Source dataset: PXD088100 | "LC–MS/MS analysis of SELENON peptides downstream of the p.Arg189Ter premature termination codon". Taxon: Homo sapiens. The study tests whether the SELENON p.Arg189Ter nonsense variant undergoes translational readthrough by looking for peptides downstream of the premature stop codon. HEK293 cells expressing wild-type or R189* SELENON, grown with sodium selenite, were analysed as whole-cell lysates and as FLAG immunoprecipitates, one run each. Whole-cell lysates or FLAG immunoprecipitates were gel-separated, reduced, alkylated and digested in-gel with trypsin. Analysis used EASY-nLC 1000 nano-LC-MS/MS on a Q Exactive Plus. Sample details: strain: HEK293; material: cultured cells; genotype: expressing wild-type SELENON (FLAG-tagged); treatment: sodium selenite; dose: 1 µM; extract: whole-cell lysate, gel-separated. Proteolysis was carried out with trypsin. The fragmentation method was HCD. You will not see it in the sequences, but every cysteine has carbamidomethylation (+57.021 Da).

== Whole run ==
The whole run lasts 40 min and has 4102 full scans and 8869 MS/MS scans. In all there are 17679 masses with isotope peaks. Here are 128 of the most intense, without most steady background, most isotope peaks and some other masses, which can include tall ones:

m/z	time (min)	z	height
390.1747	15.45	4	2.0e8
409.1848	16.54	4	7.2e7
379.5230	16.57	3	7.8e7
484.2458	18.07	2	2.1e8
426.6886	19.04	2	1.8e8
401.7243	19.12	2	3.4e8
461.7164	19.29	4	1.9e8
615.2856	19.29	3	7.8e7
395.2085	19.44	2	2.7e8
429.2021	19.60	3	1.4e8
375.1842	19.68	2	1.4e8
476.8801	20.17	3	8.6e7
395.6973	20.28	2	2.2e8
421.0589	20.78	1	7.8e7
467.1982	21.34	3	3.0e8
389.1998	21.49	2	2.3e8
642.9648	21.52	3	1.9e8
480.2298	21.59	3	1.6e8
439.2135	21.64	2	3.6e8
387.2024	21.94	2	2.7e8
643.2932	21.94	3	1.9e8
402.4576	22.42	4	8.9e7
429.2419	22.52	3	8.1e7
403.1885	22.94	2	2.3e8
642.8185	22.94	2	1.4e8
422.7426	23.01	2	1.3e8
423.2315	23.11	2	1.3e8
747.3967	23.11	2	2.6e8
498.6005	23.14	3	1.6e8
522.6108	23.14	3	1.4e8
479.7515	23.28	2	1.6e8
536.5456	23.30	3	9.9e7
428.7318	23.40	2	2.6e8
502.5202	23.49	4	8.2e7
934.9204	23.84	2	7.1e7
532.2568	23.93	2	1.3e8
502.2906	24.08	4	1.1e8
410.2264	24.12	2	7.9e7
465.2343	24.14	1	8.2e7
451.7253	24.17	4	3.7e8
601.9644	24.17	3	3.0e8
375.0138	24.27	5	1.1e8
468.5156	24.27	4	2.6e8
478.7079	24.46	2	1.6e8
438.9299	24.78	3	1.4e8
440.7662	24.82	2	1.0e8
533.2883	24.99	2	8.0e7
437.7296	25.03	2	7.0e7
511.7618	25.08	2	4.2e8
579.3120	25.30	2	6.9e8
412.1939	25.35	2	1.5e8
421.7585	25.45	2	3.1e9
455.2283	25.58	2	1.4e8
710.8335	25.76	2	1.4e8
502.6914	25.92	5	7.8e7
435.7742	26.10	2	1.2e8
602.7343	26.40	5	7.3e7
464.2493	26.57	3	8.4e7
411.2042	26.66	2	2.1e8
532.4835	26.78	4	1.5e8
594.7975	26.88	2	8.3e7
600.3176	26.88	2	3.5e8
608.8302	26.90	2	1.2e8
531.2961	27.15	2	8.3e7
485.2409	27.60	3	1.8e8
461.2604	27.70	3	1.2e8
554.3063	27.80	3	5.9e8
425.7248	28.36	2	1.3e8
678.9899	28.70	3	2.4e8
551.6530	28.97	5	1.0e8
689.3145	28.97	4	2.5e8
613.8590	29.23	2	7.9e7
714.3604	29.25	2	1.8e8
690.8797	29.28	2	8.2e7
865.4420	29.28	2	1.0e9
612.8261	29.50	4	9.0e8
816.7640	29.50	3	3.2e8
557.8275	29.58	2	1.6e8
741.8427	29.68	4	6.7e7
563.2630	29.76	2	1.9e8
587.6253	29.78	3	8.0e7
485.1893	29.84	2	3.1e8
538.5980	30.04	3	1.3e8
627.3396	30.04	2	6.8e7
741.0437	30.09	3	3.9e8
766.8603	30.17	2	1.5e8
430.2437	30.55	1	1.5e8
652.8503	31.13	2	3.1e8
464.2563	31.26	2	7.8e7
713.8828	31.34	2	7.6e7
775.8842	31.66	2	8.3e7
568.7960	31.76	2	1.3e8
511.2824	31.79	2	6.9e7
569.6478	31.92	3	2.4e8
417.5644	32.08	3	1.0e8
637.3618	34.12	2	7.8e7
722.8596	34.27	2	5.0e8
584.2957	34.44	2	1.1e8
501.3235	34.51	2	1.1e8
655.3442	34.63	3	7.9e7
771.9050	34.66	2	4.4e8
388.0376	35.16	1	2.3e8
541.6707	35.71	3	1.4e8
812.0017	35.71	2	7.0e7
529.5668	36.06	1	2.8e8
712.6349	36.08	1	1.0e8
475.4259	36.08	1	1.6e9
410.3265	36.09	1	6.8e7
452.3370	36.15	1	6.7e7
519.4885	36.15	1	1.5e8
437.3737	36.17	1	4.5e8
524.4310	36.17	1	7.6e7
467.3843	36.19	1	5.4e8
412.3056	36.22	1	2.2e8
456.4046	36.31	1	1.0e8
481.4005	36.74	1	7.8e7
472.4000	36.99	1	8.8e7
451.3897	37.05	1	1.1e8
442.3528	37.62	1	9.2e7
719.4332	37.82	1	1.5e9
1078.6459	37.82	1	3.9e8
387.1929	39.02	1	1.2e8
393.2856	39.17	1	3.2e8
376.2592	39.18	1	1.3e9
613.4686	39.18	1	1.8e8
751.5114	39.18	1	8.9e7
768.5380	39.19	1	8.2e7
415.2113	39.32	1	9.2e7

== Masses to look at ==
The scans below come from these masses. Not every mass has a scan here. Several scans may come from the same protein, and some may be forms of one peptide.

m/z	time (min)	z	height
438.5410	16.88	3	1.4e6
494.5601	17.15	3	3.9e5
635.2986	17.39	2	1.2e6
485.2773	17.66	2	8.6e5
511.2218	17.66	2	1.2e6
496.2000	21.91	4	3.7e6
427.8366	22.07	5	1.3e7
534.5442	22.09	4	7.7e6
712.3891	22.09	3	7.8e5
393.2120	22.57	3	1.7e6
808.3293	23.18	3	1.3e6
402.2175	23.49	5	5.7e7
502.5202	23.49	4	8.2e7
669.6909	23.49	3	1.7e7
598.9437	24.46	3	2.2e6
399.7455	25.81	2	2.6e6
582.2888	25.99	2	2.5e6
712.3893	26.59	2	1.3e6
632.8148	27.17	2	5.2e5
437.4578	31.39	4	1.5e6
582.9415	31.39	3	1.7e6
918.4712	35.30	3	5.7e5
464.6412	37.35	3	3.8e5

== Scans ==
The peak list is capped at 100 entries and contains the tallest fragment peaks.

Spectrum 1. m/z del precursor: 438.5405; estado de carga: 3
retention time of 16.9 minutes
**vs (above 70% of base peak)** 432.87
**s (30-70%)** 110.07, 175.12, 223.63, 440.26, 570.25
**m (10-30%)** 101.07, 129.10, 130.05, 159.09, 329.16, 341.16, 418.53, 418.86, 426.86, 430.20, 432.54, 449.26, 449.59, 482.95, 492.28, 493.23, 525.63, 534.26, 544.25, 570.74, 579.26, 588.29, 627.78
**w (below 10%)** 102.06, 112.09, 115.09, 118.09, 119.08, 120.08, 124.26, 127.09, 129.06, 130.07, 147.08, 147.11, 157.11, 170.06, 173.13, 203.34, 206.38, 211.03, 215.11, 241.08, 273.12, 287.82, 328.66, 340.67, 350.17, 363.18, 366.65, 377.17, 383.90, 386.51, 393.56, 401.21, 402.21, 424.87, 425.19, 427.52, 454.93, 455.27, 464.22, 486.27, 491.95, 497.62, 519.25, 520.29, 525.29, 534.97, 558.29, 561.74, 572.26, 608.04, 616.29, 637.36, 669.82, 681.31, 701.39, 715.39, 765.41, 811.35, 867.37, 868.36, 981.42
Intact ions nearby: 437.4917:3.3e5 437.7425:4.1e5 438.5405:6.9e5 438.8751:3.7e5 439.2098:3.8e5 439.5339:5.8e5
Peak assignments:
175.12 → y1 +R
223.63 → y3++ +RD
493.23 → y7++
579.26 → y9++ +GD
386.51 → y9+++
329.16 → b3 +RGD
430.20 → b4 +T
616.29 → b5 +W
377.17 → b6++ +H
868.36 → b7 +D
570.25 → b9++ +RD
157.11 → y1-H2O
273.12 → y2-NH3
215.11 → y3-NH3++
544.25 → y4-NH3
681.31 → y5-NH3
340.67 → y5-H2O++
341.16 → y5-NH3++
570.74 → y9-NH3++
561.74 → b9-NH3++
402.21 → a4
588.29 → a5
432.54 → prec-H2O+++
432.87 → prec-NH3+++
425.19 → internal-TWH
110.07 → immonium H
112.09 → immonium R-NH3
159.09 → immonium W
Suggested sequence: RGDTWHDRDR, 99%
Source protein: Nuclear RNA export factor 1 (NXF1, Q9UBU9)

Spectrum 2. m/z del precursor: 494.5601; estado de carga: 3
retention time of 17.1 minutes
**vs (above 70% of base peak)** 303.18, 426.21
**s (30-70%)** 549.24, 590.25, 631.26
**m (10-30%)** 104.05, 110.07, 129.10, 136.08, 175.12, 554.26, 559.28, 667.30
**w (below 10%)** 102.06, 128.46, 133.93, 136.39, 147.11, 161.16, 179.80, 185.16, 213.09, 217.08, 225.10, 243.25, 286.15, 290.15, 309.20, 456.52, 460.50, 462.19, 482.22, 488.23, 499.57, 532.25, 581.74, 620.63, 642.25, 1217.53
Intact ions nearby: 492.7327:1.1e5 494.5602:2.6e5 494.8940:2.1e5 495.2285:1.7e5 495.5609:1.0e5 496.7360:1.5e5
Peak assignments:
175.12 → y1 +R
303.18 → y2 +Q
532.25 → y4 +ND
426.21 → y6++ +YR
631.26 → b6
590.25 → b10++
286.15 → y2-NH3
667.30 → y11-NH3++
581.74 → b10-NH3++
549.24 → internal-RNDY
104.05 → immonium M
136.08 → immonium Y
Suggested sequence: MGGRNDYRNDQR, 90%
Source protein: TATA-binding protein-associated factor 2N (TAF15, Q92804)

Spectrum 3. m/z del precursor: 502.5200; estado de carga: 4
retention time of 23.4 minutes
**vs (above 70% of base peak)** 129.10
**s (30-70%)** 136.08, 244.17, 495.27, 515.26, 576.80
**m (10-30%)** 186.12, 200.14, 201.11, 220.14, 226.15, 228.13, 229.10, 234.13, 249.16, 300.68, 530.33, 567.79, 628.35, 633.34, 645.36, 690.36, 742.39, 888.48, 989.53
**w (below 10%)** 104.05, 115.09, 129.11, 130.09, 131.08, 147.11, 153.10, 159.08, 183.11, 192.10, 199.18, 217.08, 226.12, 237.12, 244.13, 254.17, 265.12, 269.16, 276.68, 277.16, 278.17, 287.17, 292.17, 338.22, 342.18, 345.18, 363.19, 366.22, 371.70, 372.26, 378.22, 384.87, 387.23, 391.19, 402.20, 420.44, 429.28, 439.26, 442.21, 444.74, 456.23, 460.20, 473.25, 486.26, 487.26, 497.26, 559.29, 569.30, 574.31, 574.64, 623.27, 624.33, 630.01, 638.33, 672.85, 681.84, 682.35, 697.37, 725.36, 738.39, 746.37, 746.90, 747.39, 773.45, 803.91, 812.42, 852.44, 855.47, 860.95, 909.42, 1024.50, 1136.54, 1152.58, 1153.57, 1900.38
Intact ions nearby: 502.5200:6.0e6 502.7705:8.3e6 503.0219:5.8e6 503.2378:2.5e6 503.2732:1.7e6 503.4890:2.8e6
Peak assignments:
147.11 → y1 +K
244.17 → y2 +P
372.26 → y3 +K
429.28 → y4 +G
530.33 → y5 +T
645.36 → y6 +D
773.45 → y7 +K
387.23 → y7++
888.48 → y8 +D
444.74 → y8++
989.53 → y9 +T
495.27 → y9++
1152.58 → y10 +Y
576.80 → y10++
384.87 → y10+++
633.34 → y11++ +L
690.36 → y12++ +N
746.90 → y13++ +I
812.42 → y14++ +M
860.95 → y15++ +P
574.31 → y15+++
159.08 → b2 +TG
287.17 → b3 +K
515.26 → b5 +PM
628.35 → b6 +I
742.39 → b7 +N
371.70 → b7++
855.47 → b8 +L
129.10 → y1-H2O
130.09 → y1-NH3
226.15 → y2-H2O
378.22 → y7-H2O++
486.26 → y9-H2O++
567.79 → y10-H2O++
624.33 → y11-H2O++
681.84 → y12-NH3++
738.39 → y13-NH3++
803.91 → y14-NH3++
852.44 → y15-NH3++
269.16 → b3-H2O
366.22 → b4-H2O
497.26 → b5-H2O
725.36 → b7-NH3
363.19 → b7-NH3++
672.85 → b12-H2O++
131.08 → a2
186.12 → internal-GK
200.14 → internal-IN-CO
201.11 → internal-PM-CO
217.08 → internal-TD
228.13 → internal-IN
229.10 → internal-PM
237.12 → internal-YT-CO
249.16 → internal-LY-CO
265.12 → internal-YT
277.16 → internal-LY
342.18 → internal-PMI
345.18 → internal-TDK
391.19 → internal-NLY
402.20 → internal-KDTG
456.23 → internal-PMIN
460.20 → internal-TDKD
104.05 → immonium M
136.08 → immonium Y
574.64 → y15+++ iso1
Suggested sequence: TGKPMINLYTDKDTGKPK, 99%
Source protein: TATA-binding protein-associated factor 2N (TAF15, Q92804)

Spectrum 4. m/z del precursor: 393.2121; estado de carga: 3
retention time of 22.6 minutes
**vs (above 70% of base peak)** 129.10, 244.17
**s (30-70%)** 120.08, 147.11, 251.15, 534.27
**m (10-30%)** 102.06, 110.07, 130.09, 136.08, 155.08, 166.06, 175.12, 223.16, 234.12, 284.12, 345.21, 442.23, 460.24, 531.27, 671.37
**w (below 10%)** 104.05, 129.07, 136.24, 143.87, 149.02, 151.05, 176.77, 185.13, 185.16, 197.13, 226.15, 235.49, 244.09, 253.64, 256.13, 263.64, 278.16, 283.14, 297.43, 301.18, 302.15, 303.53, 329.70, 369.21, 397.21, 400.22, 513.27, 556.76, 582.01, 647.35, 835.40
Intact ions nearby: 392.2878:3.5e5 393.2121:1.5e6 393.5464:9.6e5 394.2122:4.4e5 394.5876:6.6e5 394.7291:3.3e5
Peak assignments:
147.11 → y1 +K
244.17 → y2 +P
345.21 → y3 +T
460.24 → y4 +D
531.27 → y5 +A
251.15 → b2 +LH
534.27 → b5 +PGE
647.35 → b6 +L
129.10 → y1-H2O
130.09 → y1-NH3
226.15 → y2-H2O
442.23 → y4-H2O
513.27 → y5-H2O
223.16 → a2
155.08 → internal-PG
185.13 → internal-LA
284.12 → internal-PGE
397.21 → internal-PGEL
102.06 → immonium E
110.07 → immonium H
Suggested sequence: LHPGELADTPK, 99%
Source protein: Metal-response element-binding transcription factor 2 (MTF2, Q9Y483)

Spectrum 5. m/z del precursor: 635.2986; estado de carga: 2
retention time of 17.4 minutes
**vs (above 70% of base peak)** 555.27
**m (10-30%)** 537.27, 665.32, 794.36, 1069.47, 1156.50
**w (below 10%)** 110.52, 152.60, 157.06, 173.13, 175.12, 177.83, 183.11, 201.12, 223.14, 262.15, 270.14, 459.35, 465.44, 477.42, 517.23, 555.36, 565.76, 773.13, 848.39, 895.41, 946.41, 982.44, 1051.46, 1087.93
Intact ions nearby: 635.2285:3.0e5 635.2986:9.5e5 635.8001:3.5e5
Peak assignments:
175.12 → y1 +R
262.15 → y2 +S
537.27 → y5 +STS
665.32 → y6 +Q
794.36 → y7 +E
895.41 → y8 +T
982.44 → y9 +S
1069.47 → y10 +S
1156.50 → y11 +S
201.12 → b2 +LS
1051.46 → y10-H2O
183.11 → b2-H2O
270.14 → b3-H2O
173.13 → a2
Suggested sequence: LSSSTEQSTSSR, 99%
Source protein: Segment polarity protein dishevelled homolog DVL-1 (DVL1, O14640) (or a close relative)

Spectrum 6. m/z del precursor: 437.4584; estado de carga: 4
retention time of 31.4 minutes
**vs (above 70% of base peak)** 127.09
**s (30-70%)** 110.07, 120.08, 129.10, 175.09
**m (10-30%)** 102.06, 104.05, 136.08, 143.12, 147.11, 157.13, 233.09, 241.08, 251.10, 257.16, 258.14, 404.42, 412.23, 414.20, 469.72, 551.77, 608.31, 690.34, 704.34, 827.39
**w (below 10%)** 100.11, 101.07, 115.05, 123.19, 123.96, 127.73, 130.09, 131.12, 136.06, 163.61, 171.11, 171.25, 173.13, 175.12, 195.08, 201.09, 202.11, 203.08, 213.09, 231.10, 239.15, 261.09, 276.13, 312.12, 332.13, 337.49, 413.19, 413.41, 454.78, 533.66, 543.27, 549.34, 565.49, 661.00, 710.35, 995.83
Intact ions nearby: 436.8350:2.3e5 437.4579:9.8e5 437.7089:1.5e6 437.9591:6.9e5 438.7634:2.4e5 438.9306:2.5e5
Peak assignments:
147.11 → y1 +K
412.23 → y3 +HQ
543.27 → y4 +M
690.34 → y5 +F
827.39 → y6 +H
414.20 → y6++
551.77 → y8++ +FQ
608.31 → y9++ +L
203.08 → b2 +AM
332.13 → b3 +E
129.10 → y1-H2O
130.09 → y1-NH3
257.16 → y2-H2O
258.14 → y2-NH3
469.72 → y7-NH3++
175.09 → a2
201.09 → internal-EA
233.09 → internal-ME-CO
261.09 → internal-ME
276.13 → internal-FQ
413.19 → internal-FQH
101.07 → immonium Q
102.06 → immonium E
104.05 → immonium M
110.07 → immonium H
120.08 → immonium F
Suggested sequence: AMEEALFQHFMHQK, 99%
Source protein: Sp110 nuclear body protein (SP110, Q9HB58)

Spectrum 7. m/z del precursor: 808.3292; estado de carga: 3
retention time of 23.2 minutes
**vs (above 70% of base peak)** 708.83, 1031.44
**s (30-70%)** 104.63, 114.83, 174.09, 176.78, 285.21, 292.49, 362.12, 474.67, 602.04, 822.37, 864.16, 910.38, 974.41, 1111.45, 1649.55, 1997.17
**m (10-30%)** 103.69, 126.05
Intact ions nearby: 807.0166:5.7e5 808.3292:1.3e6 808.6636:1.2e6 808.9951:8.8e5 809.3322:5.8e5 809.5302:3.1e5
Peak assignments:
822.37 → y8
708.83 → y13++
910.38 → y16++ +CNE
974.41 → y17++ +Q
1031.44 → y18++ +N
1111.45 → y19++ +C
362.12 → b3 +NSC
174.09 → a2
Suggested sequence: NSCNQCNEPRPEDSRPSGGDF, 90%
Source protein: TATA-binding protein-associated factor 2N (TAF15, Q92804)

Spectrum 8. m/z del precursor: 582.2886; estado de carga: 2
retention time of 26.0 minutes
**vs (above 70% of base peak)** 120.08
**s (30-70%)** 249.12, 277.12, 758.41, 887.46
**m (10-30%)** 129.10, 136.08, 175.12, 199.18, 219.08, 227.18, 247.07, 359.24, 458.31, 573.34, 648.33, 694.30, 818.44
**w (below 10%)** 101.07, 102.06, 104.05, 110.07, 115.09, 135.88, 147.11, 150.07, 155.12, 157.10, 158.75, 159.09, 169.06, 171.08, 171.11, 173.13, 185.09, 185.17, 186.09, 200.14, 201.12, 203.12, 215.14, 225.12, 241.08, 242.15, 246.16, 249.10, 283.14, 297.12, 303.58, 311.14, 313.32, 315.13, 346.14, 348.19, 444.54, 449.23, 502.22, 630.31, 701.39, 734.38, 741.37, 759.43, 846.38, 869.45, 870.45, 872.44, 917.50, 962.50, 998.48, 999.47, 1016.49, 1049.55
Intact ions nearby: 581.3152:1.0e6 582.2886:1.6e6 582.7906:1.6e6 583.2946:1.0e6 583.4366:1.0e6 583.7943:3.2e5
Peak assignments:
175.12 → y1 +R
246.16 → y2 +A
359.24 → y3 +L
458.31 → y4 +V
573.34 → y5 +D
701.39 → y6 +Q
758.41 → y7 +G
887.46 → y8 +E
1016.49 → y9 +E
277.12 → b2 +FE
869.45 → y8-H2O
998.48 → y9-H2O
999.47 → y9-NH3
249.12 → a2
101.07 → immonium Q
102.06 → immonium E
120.08 → immonium F
Suggested sequence: FEEGQDVLAR, 99%
Source protein: Metal-response element-binding transcription factor 2 (MTF2, Q9Y483)

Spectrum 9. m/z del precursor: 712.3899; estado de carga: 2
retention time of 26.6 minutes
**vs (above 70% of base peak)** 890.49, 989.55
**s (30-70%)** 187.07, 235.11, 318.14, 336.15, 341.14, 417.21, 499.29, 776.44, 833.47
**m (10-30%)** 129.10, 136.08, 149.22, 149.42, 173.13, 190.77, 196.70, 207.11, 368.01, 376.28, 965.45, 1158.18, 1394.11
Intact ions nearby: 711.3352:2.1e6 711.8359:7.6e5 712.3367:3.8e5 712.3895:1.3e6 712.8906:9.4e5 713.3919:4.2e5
Peak assignments:
776.44 → y8
833.47 → y9 +G
890.49 → y10 +G
989.55 → y11 +V
235.11 → b2 +AY
336.15 → b3 +T
318.14 → b3-H2O
417.21 → b4-H2O
207.11 → a2
136.08 → immonium Y
Suggested sequence: AYTVVGGPPGGPPVR, 90%
Source protein: Segment polarity protein dishevelled homolog DVL-1 (DVL1, O14640) (or a close relative)

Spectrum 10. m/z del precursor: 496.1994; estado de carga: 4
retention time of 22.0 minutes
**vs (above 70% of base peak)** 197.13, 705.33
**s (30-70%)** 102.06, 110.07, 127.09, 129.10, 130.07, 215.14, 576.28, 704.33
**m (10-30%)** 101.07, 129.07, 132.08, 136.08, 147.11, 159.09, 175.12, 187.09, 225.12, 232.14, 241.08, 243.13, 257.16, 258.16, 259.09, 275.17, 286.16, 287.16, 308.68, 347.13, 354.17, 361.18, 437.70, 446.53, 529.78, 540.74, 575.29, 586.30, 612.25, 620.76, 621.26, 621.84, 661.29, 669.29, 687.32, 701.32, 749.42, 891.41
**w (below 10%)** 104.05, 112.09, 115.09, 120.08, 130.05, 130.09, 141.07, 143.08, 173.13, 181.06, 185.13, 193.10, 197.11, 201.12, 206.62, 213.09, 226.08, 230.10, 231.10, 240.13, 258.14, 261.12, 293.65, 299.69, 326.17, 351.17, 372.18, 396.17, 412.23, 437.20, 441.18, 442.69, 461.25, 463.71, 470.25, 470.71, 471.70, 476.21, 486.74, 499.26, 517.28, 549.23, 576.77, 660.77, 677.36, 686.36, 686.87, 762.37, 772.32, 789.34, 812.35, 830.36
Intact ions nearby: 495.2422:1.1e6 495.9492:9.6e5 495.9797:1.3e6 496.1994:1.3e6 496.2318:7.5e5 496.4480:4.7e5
Peak assignments: no assignments
Suggested sequence: no confident match

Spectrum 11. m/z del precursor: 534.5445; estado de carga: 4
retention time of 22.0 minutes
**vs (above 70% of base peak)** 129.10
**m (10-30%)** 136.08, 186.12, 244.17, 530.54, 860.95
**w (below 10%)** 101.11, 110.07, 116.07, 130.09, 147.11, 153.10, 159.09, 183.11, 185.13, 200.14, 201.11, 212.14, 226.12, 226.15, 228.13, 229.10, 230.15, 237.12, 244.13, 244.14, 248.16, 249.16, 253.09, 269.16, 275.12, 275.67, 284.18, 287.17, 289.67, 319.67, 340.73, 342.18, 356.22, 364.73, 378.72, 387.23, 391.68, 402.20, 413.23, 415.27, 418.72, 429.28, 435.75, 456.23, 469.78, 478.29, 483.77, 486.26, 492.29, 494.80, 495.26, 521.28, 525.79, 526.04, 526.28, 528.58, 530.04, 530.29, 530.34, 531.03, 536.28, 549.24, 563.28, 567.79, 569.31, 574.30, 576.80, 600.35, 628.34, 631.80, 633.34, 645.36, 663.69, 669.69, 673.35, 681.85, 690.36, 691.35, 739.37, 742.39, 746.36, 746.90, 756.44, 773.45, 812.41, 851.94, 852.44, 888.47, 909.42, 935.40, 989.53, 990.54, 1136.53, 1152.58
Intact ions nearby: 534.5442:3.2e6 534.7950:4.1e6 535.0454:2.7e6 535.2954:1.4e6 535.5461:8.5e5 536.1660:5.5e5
Against scan 3, the neutral mass is about 128.10 Da heavier. Recurring here: scan 3's y9++, y10, y10++, y11++, y12++, y13++, y15++ and y15+++. Shifted by that mass, divided by the ion's charge: scan 3's b2 to 287.17 (b3 here), b3 to 415.27 (b4 here), b6 to 756.44 (b7 here), b7++ to 435.75 (b8++ here).
Peak assignments:
147.11 → y1 +K
244.17 → y2 +P
429.28 → y4 +GK
530.34 → y5 +T
645.36 → y6 +D
773.45 → y7 +K
387.23 → y7++
888.47 → y8 +D
989.53 → y9 +T
495.26 → y9++
1152.58 → y10 +Y
576.80 → y10++
633.34 → y11++ +L
690.36 → y12++ +N
746.90 → y13++ +I
860.95 → y15++ +PM
574.30 → y15+++
669.69 → y18+++ +TGK
230.15 → b2 +KT
287.17 → b3 +G
415.27 → b4 +K
756.44 → b7 +PMI
378.72 → b7++
435.75 → b8++ +N
492.29 → b9++ +L
681.85 → b12++ +YTD
663.69 → b18+++
129.10 → y1-H2O
130.09 → y1-NH3
226.15 → y2-H2O
486.26 → y9-H2O++
567.79 → y10-H2O++
851.94 → y15-H2O++
852.44 → y15-NH3++
212.14 → b2-H2O
269.16 → b3-H2O
483.77 → b9-NH3++
673.35 → b12-NH3++
101.11 → a1
530.04 → prec-H2O++++
530.29 → prec-NH3++++
342.18 → internal-PMI
402.20 → internal-KDTG
456.23 → internal-PMIN
569.31 → internal-PMINL
136.08 → immonium Y
530.54 → prec-NH3++++ iso1
Suggested sequence: KTGKPMINLYTDKDTGKPK, 99%
Source protein: TATA-binding protein-associated factor 2N (TAF15, Q92804)

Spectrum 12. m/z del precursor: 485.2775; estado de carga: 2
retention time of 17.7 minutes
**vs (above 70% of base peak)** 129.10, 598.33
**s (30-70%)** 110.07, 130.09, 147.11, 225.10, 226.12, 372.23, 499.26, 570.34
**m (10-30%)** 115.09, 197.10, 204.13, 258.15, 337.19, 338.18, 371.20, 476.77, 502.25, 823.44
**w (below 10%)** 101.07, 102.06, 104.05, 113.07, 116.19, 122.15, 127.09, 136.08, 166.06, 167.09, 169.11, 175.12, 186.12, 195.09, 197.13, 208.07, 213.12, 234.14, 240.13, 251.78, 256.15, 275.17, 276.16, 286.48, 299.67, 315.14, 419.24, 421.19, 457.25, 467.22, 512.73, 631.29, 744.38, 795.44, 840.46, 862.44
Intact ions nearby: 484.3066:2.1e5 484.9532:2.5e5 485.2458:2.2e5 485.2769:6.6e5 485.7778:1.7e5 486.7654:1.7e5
Peak assignments:
147.11 → y1 +K
275.17 → y2 +Q
372.23 → y3 +P
371.20 → b3 +RVD
499.26 → b4 +Q
598.33 → b5 +V
299.67 → b5++
823.44 → b7 +PQ
129.10 → y1-H2O
130.09 → y1-NH3
258.15 → y2-NH3
570.34 → a5
795.44 → a7
476.77 → prec-NH3++
101.07 → immonium Q
Suggested sequence: RVDQVPQK, 98%
Source protein: Sp110 nuclear body protein (SP110, Q9HB58)

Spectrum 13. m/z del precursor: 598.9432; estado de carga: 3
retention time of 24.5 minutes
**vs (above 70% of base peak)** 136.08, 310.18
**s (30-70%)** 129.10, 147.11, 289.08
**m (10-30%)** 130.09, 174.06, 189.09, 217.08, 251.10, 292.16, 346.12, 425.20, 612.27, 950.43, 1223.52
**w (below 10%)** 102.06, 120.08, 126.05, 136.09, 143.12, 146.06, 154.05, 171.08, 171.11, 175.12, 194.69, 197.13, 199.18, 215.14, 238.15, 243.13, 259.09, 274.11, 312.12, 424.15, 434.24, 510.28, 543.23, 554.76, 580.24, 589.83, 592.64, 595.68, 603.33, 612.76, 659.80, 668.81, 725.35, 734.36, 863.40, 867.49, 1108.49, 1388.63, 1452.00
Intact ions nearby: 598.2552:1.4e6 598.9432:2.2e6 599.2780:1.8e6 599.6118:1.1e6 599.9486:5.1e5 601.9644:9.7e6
Peak assignments:
175.12 → y1 +R
603.33 → y5
734.36 → y6 +M
863.40 → y7 +E
950.43 → y8 +S
1108.49 → y10 +GT
554.76 → y10++
1223.52 → y11 +D
612.27 → y11++
668.81 → y12++ +I
725.35 → y13++ +I
217.08 → b2 +SE
346.12 → b3 +E
659.80 → y12-H2O++
189.09 → a2
274.11 → internal-DGT
102.06 → immonium E
Suggested sequence: SEEIIDGTSEMNEGKR, 99%
Source protein: Sp110 nuclear body protein (SP110, Q9HB58)

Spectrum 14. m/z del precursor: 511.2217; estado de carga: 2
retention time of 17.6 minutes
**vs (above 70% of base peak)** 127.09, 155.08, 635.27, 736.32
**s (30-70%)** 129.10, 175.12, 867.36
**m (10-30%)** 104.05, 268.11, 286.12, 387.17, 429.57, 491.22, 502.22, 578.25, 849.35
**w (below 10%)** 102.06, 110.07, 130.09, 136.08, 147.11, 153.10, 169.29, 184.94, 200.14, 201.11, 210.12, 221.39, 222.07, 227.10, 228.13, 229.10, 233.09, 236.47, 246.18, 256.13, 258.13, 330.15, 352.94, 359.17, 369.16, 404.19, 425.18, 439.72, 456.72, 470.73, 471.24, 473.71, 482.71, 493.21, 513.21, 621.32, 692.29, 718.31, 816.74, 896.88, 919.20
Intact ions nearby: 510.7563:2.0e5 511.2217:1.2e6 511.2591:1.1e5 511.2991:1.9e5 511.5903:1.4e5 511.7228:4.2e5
Peak assignments:
175.12 → y1 +R
404.19 → y4 +GGD
491.22 → y5 +S
578.25 → y6 +S
635.27 → y7 +G
736.32 → y8 +T
867.36 → y9 +M
482.71 → y10++ +P
155.08 → b2 +GP
286.12 → b3 +M
387.17 → b4 +T
718.31 → y8-H2O
849.35 → y9-H2O
425.18 → y9-H2O++
473.71 → y10-H2O++
268.11 → b3-H2O
369.16 → b4-H2O
513.21 → b6-H2O
127.09 → a2
258.13 → a3
359.17 → a4
502.22 → prec-H2O++
201.11 → internal-PM-CO
229.10 → internal-PM
233.09 → internal-MT
330.15 → internal-PMT
104.05 → immonium M
Suggested sequence: GPMTGSSGGDR, 99%
Source protein: TATA-binding protein-associated factor 2N (TAF15, Q92804)

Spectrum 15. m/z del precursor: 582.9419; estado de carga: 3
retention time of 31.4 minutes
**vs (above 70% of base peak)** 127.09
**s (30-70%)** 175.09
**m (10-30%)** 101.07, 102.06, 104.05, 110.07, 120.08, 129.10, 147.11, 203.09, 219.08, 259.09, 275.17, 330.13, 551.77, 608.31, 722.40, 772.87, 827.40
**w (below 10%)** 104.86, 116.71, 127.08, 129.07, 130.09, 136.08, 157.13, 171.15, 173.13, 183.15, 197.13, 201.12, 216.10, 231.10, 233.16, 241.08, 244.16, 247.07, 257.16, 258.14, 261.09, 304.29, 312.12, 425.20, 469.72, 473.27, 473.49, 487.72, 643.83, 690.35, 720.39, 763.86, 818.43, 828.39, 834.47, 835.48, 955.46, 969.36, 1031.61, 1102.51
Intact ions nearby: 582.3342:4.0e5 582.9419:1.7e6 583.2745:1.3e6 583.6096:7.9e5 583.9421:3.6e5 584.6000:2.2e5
Same neutral mass as scan 6, at another charge and at about the same time. Shared peaks include scan 6's b2, y1, y5, y6, y8++ and y9++.
Peak assignments:
147.11 → y1 +K
275.17 → y2 +Q
690.35 → y5 +FMH
827.40 → y6 +H
955.46 → y7 +Q
1102.51 → y8 +F
551.77 → y8++
608.31 → y9++ +L
643.83 → y10++ +A
772.87 → y12++ +EE
203.09 → b2 +AM
129.10 → y1-H2O
130.09 → y1-NH3
257.16 → y2-H2O
258.14 → y2-NH3
469.72 → y7-NH3++
763.86 → y12-H2O++
175.09 → a2
231.10 → internal-EE-CO
241.08 → internal-EE-H2O
259.09 → internal-EE
261.09 → internal-ME
312.12 → internal-EEA-H2O
330.13 → internal-EEA
101.07 → immonium Q
102.06 → immonium E
104.05 → immonium M
110.07 → immonium H
120.08 → immonium F
Suggested sequence: AMEEALFQHFMHQK, 99%
Source protein: Sp110 nuclear body protein (SP110, Q9HB58)

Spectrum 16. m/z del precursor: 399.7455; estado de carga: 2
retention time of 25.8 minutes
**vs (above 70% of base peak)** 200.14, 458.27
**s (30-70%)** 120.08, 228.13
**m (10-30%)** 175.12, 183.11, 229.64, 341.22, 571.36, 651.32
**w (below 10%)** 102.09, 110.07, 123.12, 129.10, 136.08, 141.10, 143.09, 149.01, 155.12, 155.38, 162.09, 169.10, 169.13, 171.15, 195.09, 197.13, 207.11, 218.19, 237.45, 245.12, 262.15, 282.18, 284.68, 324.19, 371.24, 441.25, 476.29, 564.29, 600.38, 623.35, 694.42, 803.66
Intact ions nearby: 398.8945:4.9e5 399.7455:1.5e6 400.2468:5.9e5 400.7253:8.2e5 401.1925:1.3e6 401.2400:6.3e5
Peak assignments:
175.12 → y1 +R
262.15 → y2 +S
458.27 → y4 +PV
229.64 → y4++
571.36 → y5 +I
228.13 → b2 +NL
341.22 → b3 +I
245.12 → y2-NH3
441.25 → y4-NH3
324.19 → b3-NH3
200.14 → a2
169.13 → internal-PV-CO
197.13 → internal-PV
Suggested sequence: NLIPVSR, 95%
Source protein: Sp110 nuclear body protein (SP110, Q9HB58)

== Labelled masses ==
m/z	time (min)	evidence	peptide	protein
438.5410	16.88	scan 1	RGDTWHDRDR	NXF1
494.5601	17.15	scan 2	MGGRNDYRNDQR	TAF15
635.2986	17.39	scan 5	LSSSTEQSTSSR	DVL1 (or a close relative)
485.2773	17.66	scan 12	RVDQVPQK	SP110
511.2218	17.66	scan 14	GPMTGSSGGDR	TAF15
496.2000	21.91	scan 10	unknown	-
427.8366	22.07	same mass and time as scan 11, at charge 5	KTGKPMINLYTDKDTGKPK	TAF15
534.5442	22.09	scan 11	KTGKPMINLYTDKDTGKPK	TAF15
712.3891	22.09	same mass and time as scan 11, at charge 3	KTGKPMINLYTDKDTGKPK	TAF15
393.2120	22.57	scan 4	LHPGELADTPK	MTF2
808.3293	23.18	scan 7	NSCNQCNEPRPEDSRPSGGDF	TAF15
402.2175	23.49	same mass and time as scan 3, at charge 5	TGKPMINLYTDKDTGKPK	TAF15
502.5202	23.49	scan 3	TGKPMINLYTDKDTGKPK	TAF15
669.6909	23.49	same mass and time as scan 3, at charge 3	TGKPMINLYTDKDTGKPK	TAF15
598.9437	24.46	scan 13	SEEIIDGTSEMNEGKR	SP110
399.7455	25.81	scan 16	NLIPVSR	SP110
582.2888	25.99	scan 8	FEEGQDVLAR	MTF2
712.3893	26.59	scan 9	AYTVVGGPPGGPPVR	DVL1 (or a close relative)
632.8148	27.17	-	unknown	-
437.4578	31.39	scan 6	AMEEALFQHFMHQK	SP110
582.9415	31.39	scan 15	AMEEALFQHFMHQK	SP110
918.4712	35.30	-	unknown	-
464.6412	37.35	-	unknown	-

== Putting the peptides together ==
- Scans 2, 3, 7, 11 and 14: 5 peptides of TATA-binding protein-associated factor 2N (TAF15, Q92804). These scans cover residues 196-206, 265-283, 374-394 and 577-588 of its 592 residues.
- Scans 4 and 8: 2 peptides of Metal-response element-binding transcription factor 2 (MTF2, Q9Y483). These scans cover residues 46-55 and 303-313 of its 593 residues.
- Scans 5 and 9: 2 peptides of Segment polarity protein dishevelled homolog DVL-1 (DVL1, O14640). These scans cover residues 203-214 and 650-664 of its 695 residues. Each could also come from a close relative.
- Scans 6, 12, 13, 15 and 16: 4 peptides of Sp110 nuclear body protein (SP110, Q9HB58). These scans cover residues 7-20, 57-63, 314-321 and 348-363 of its 689 residues.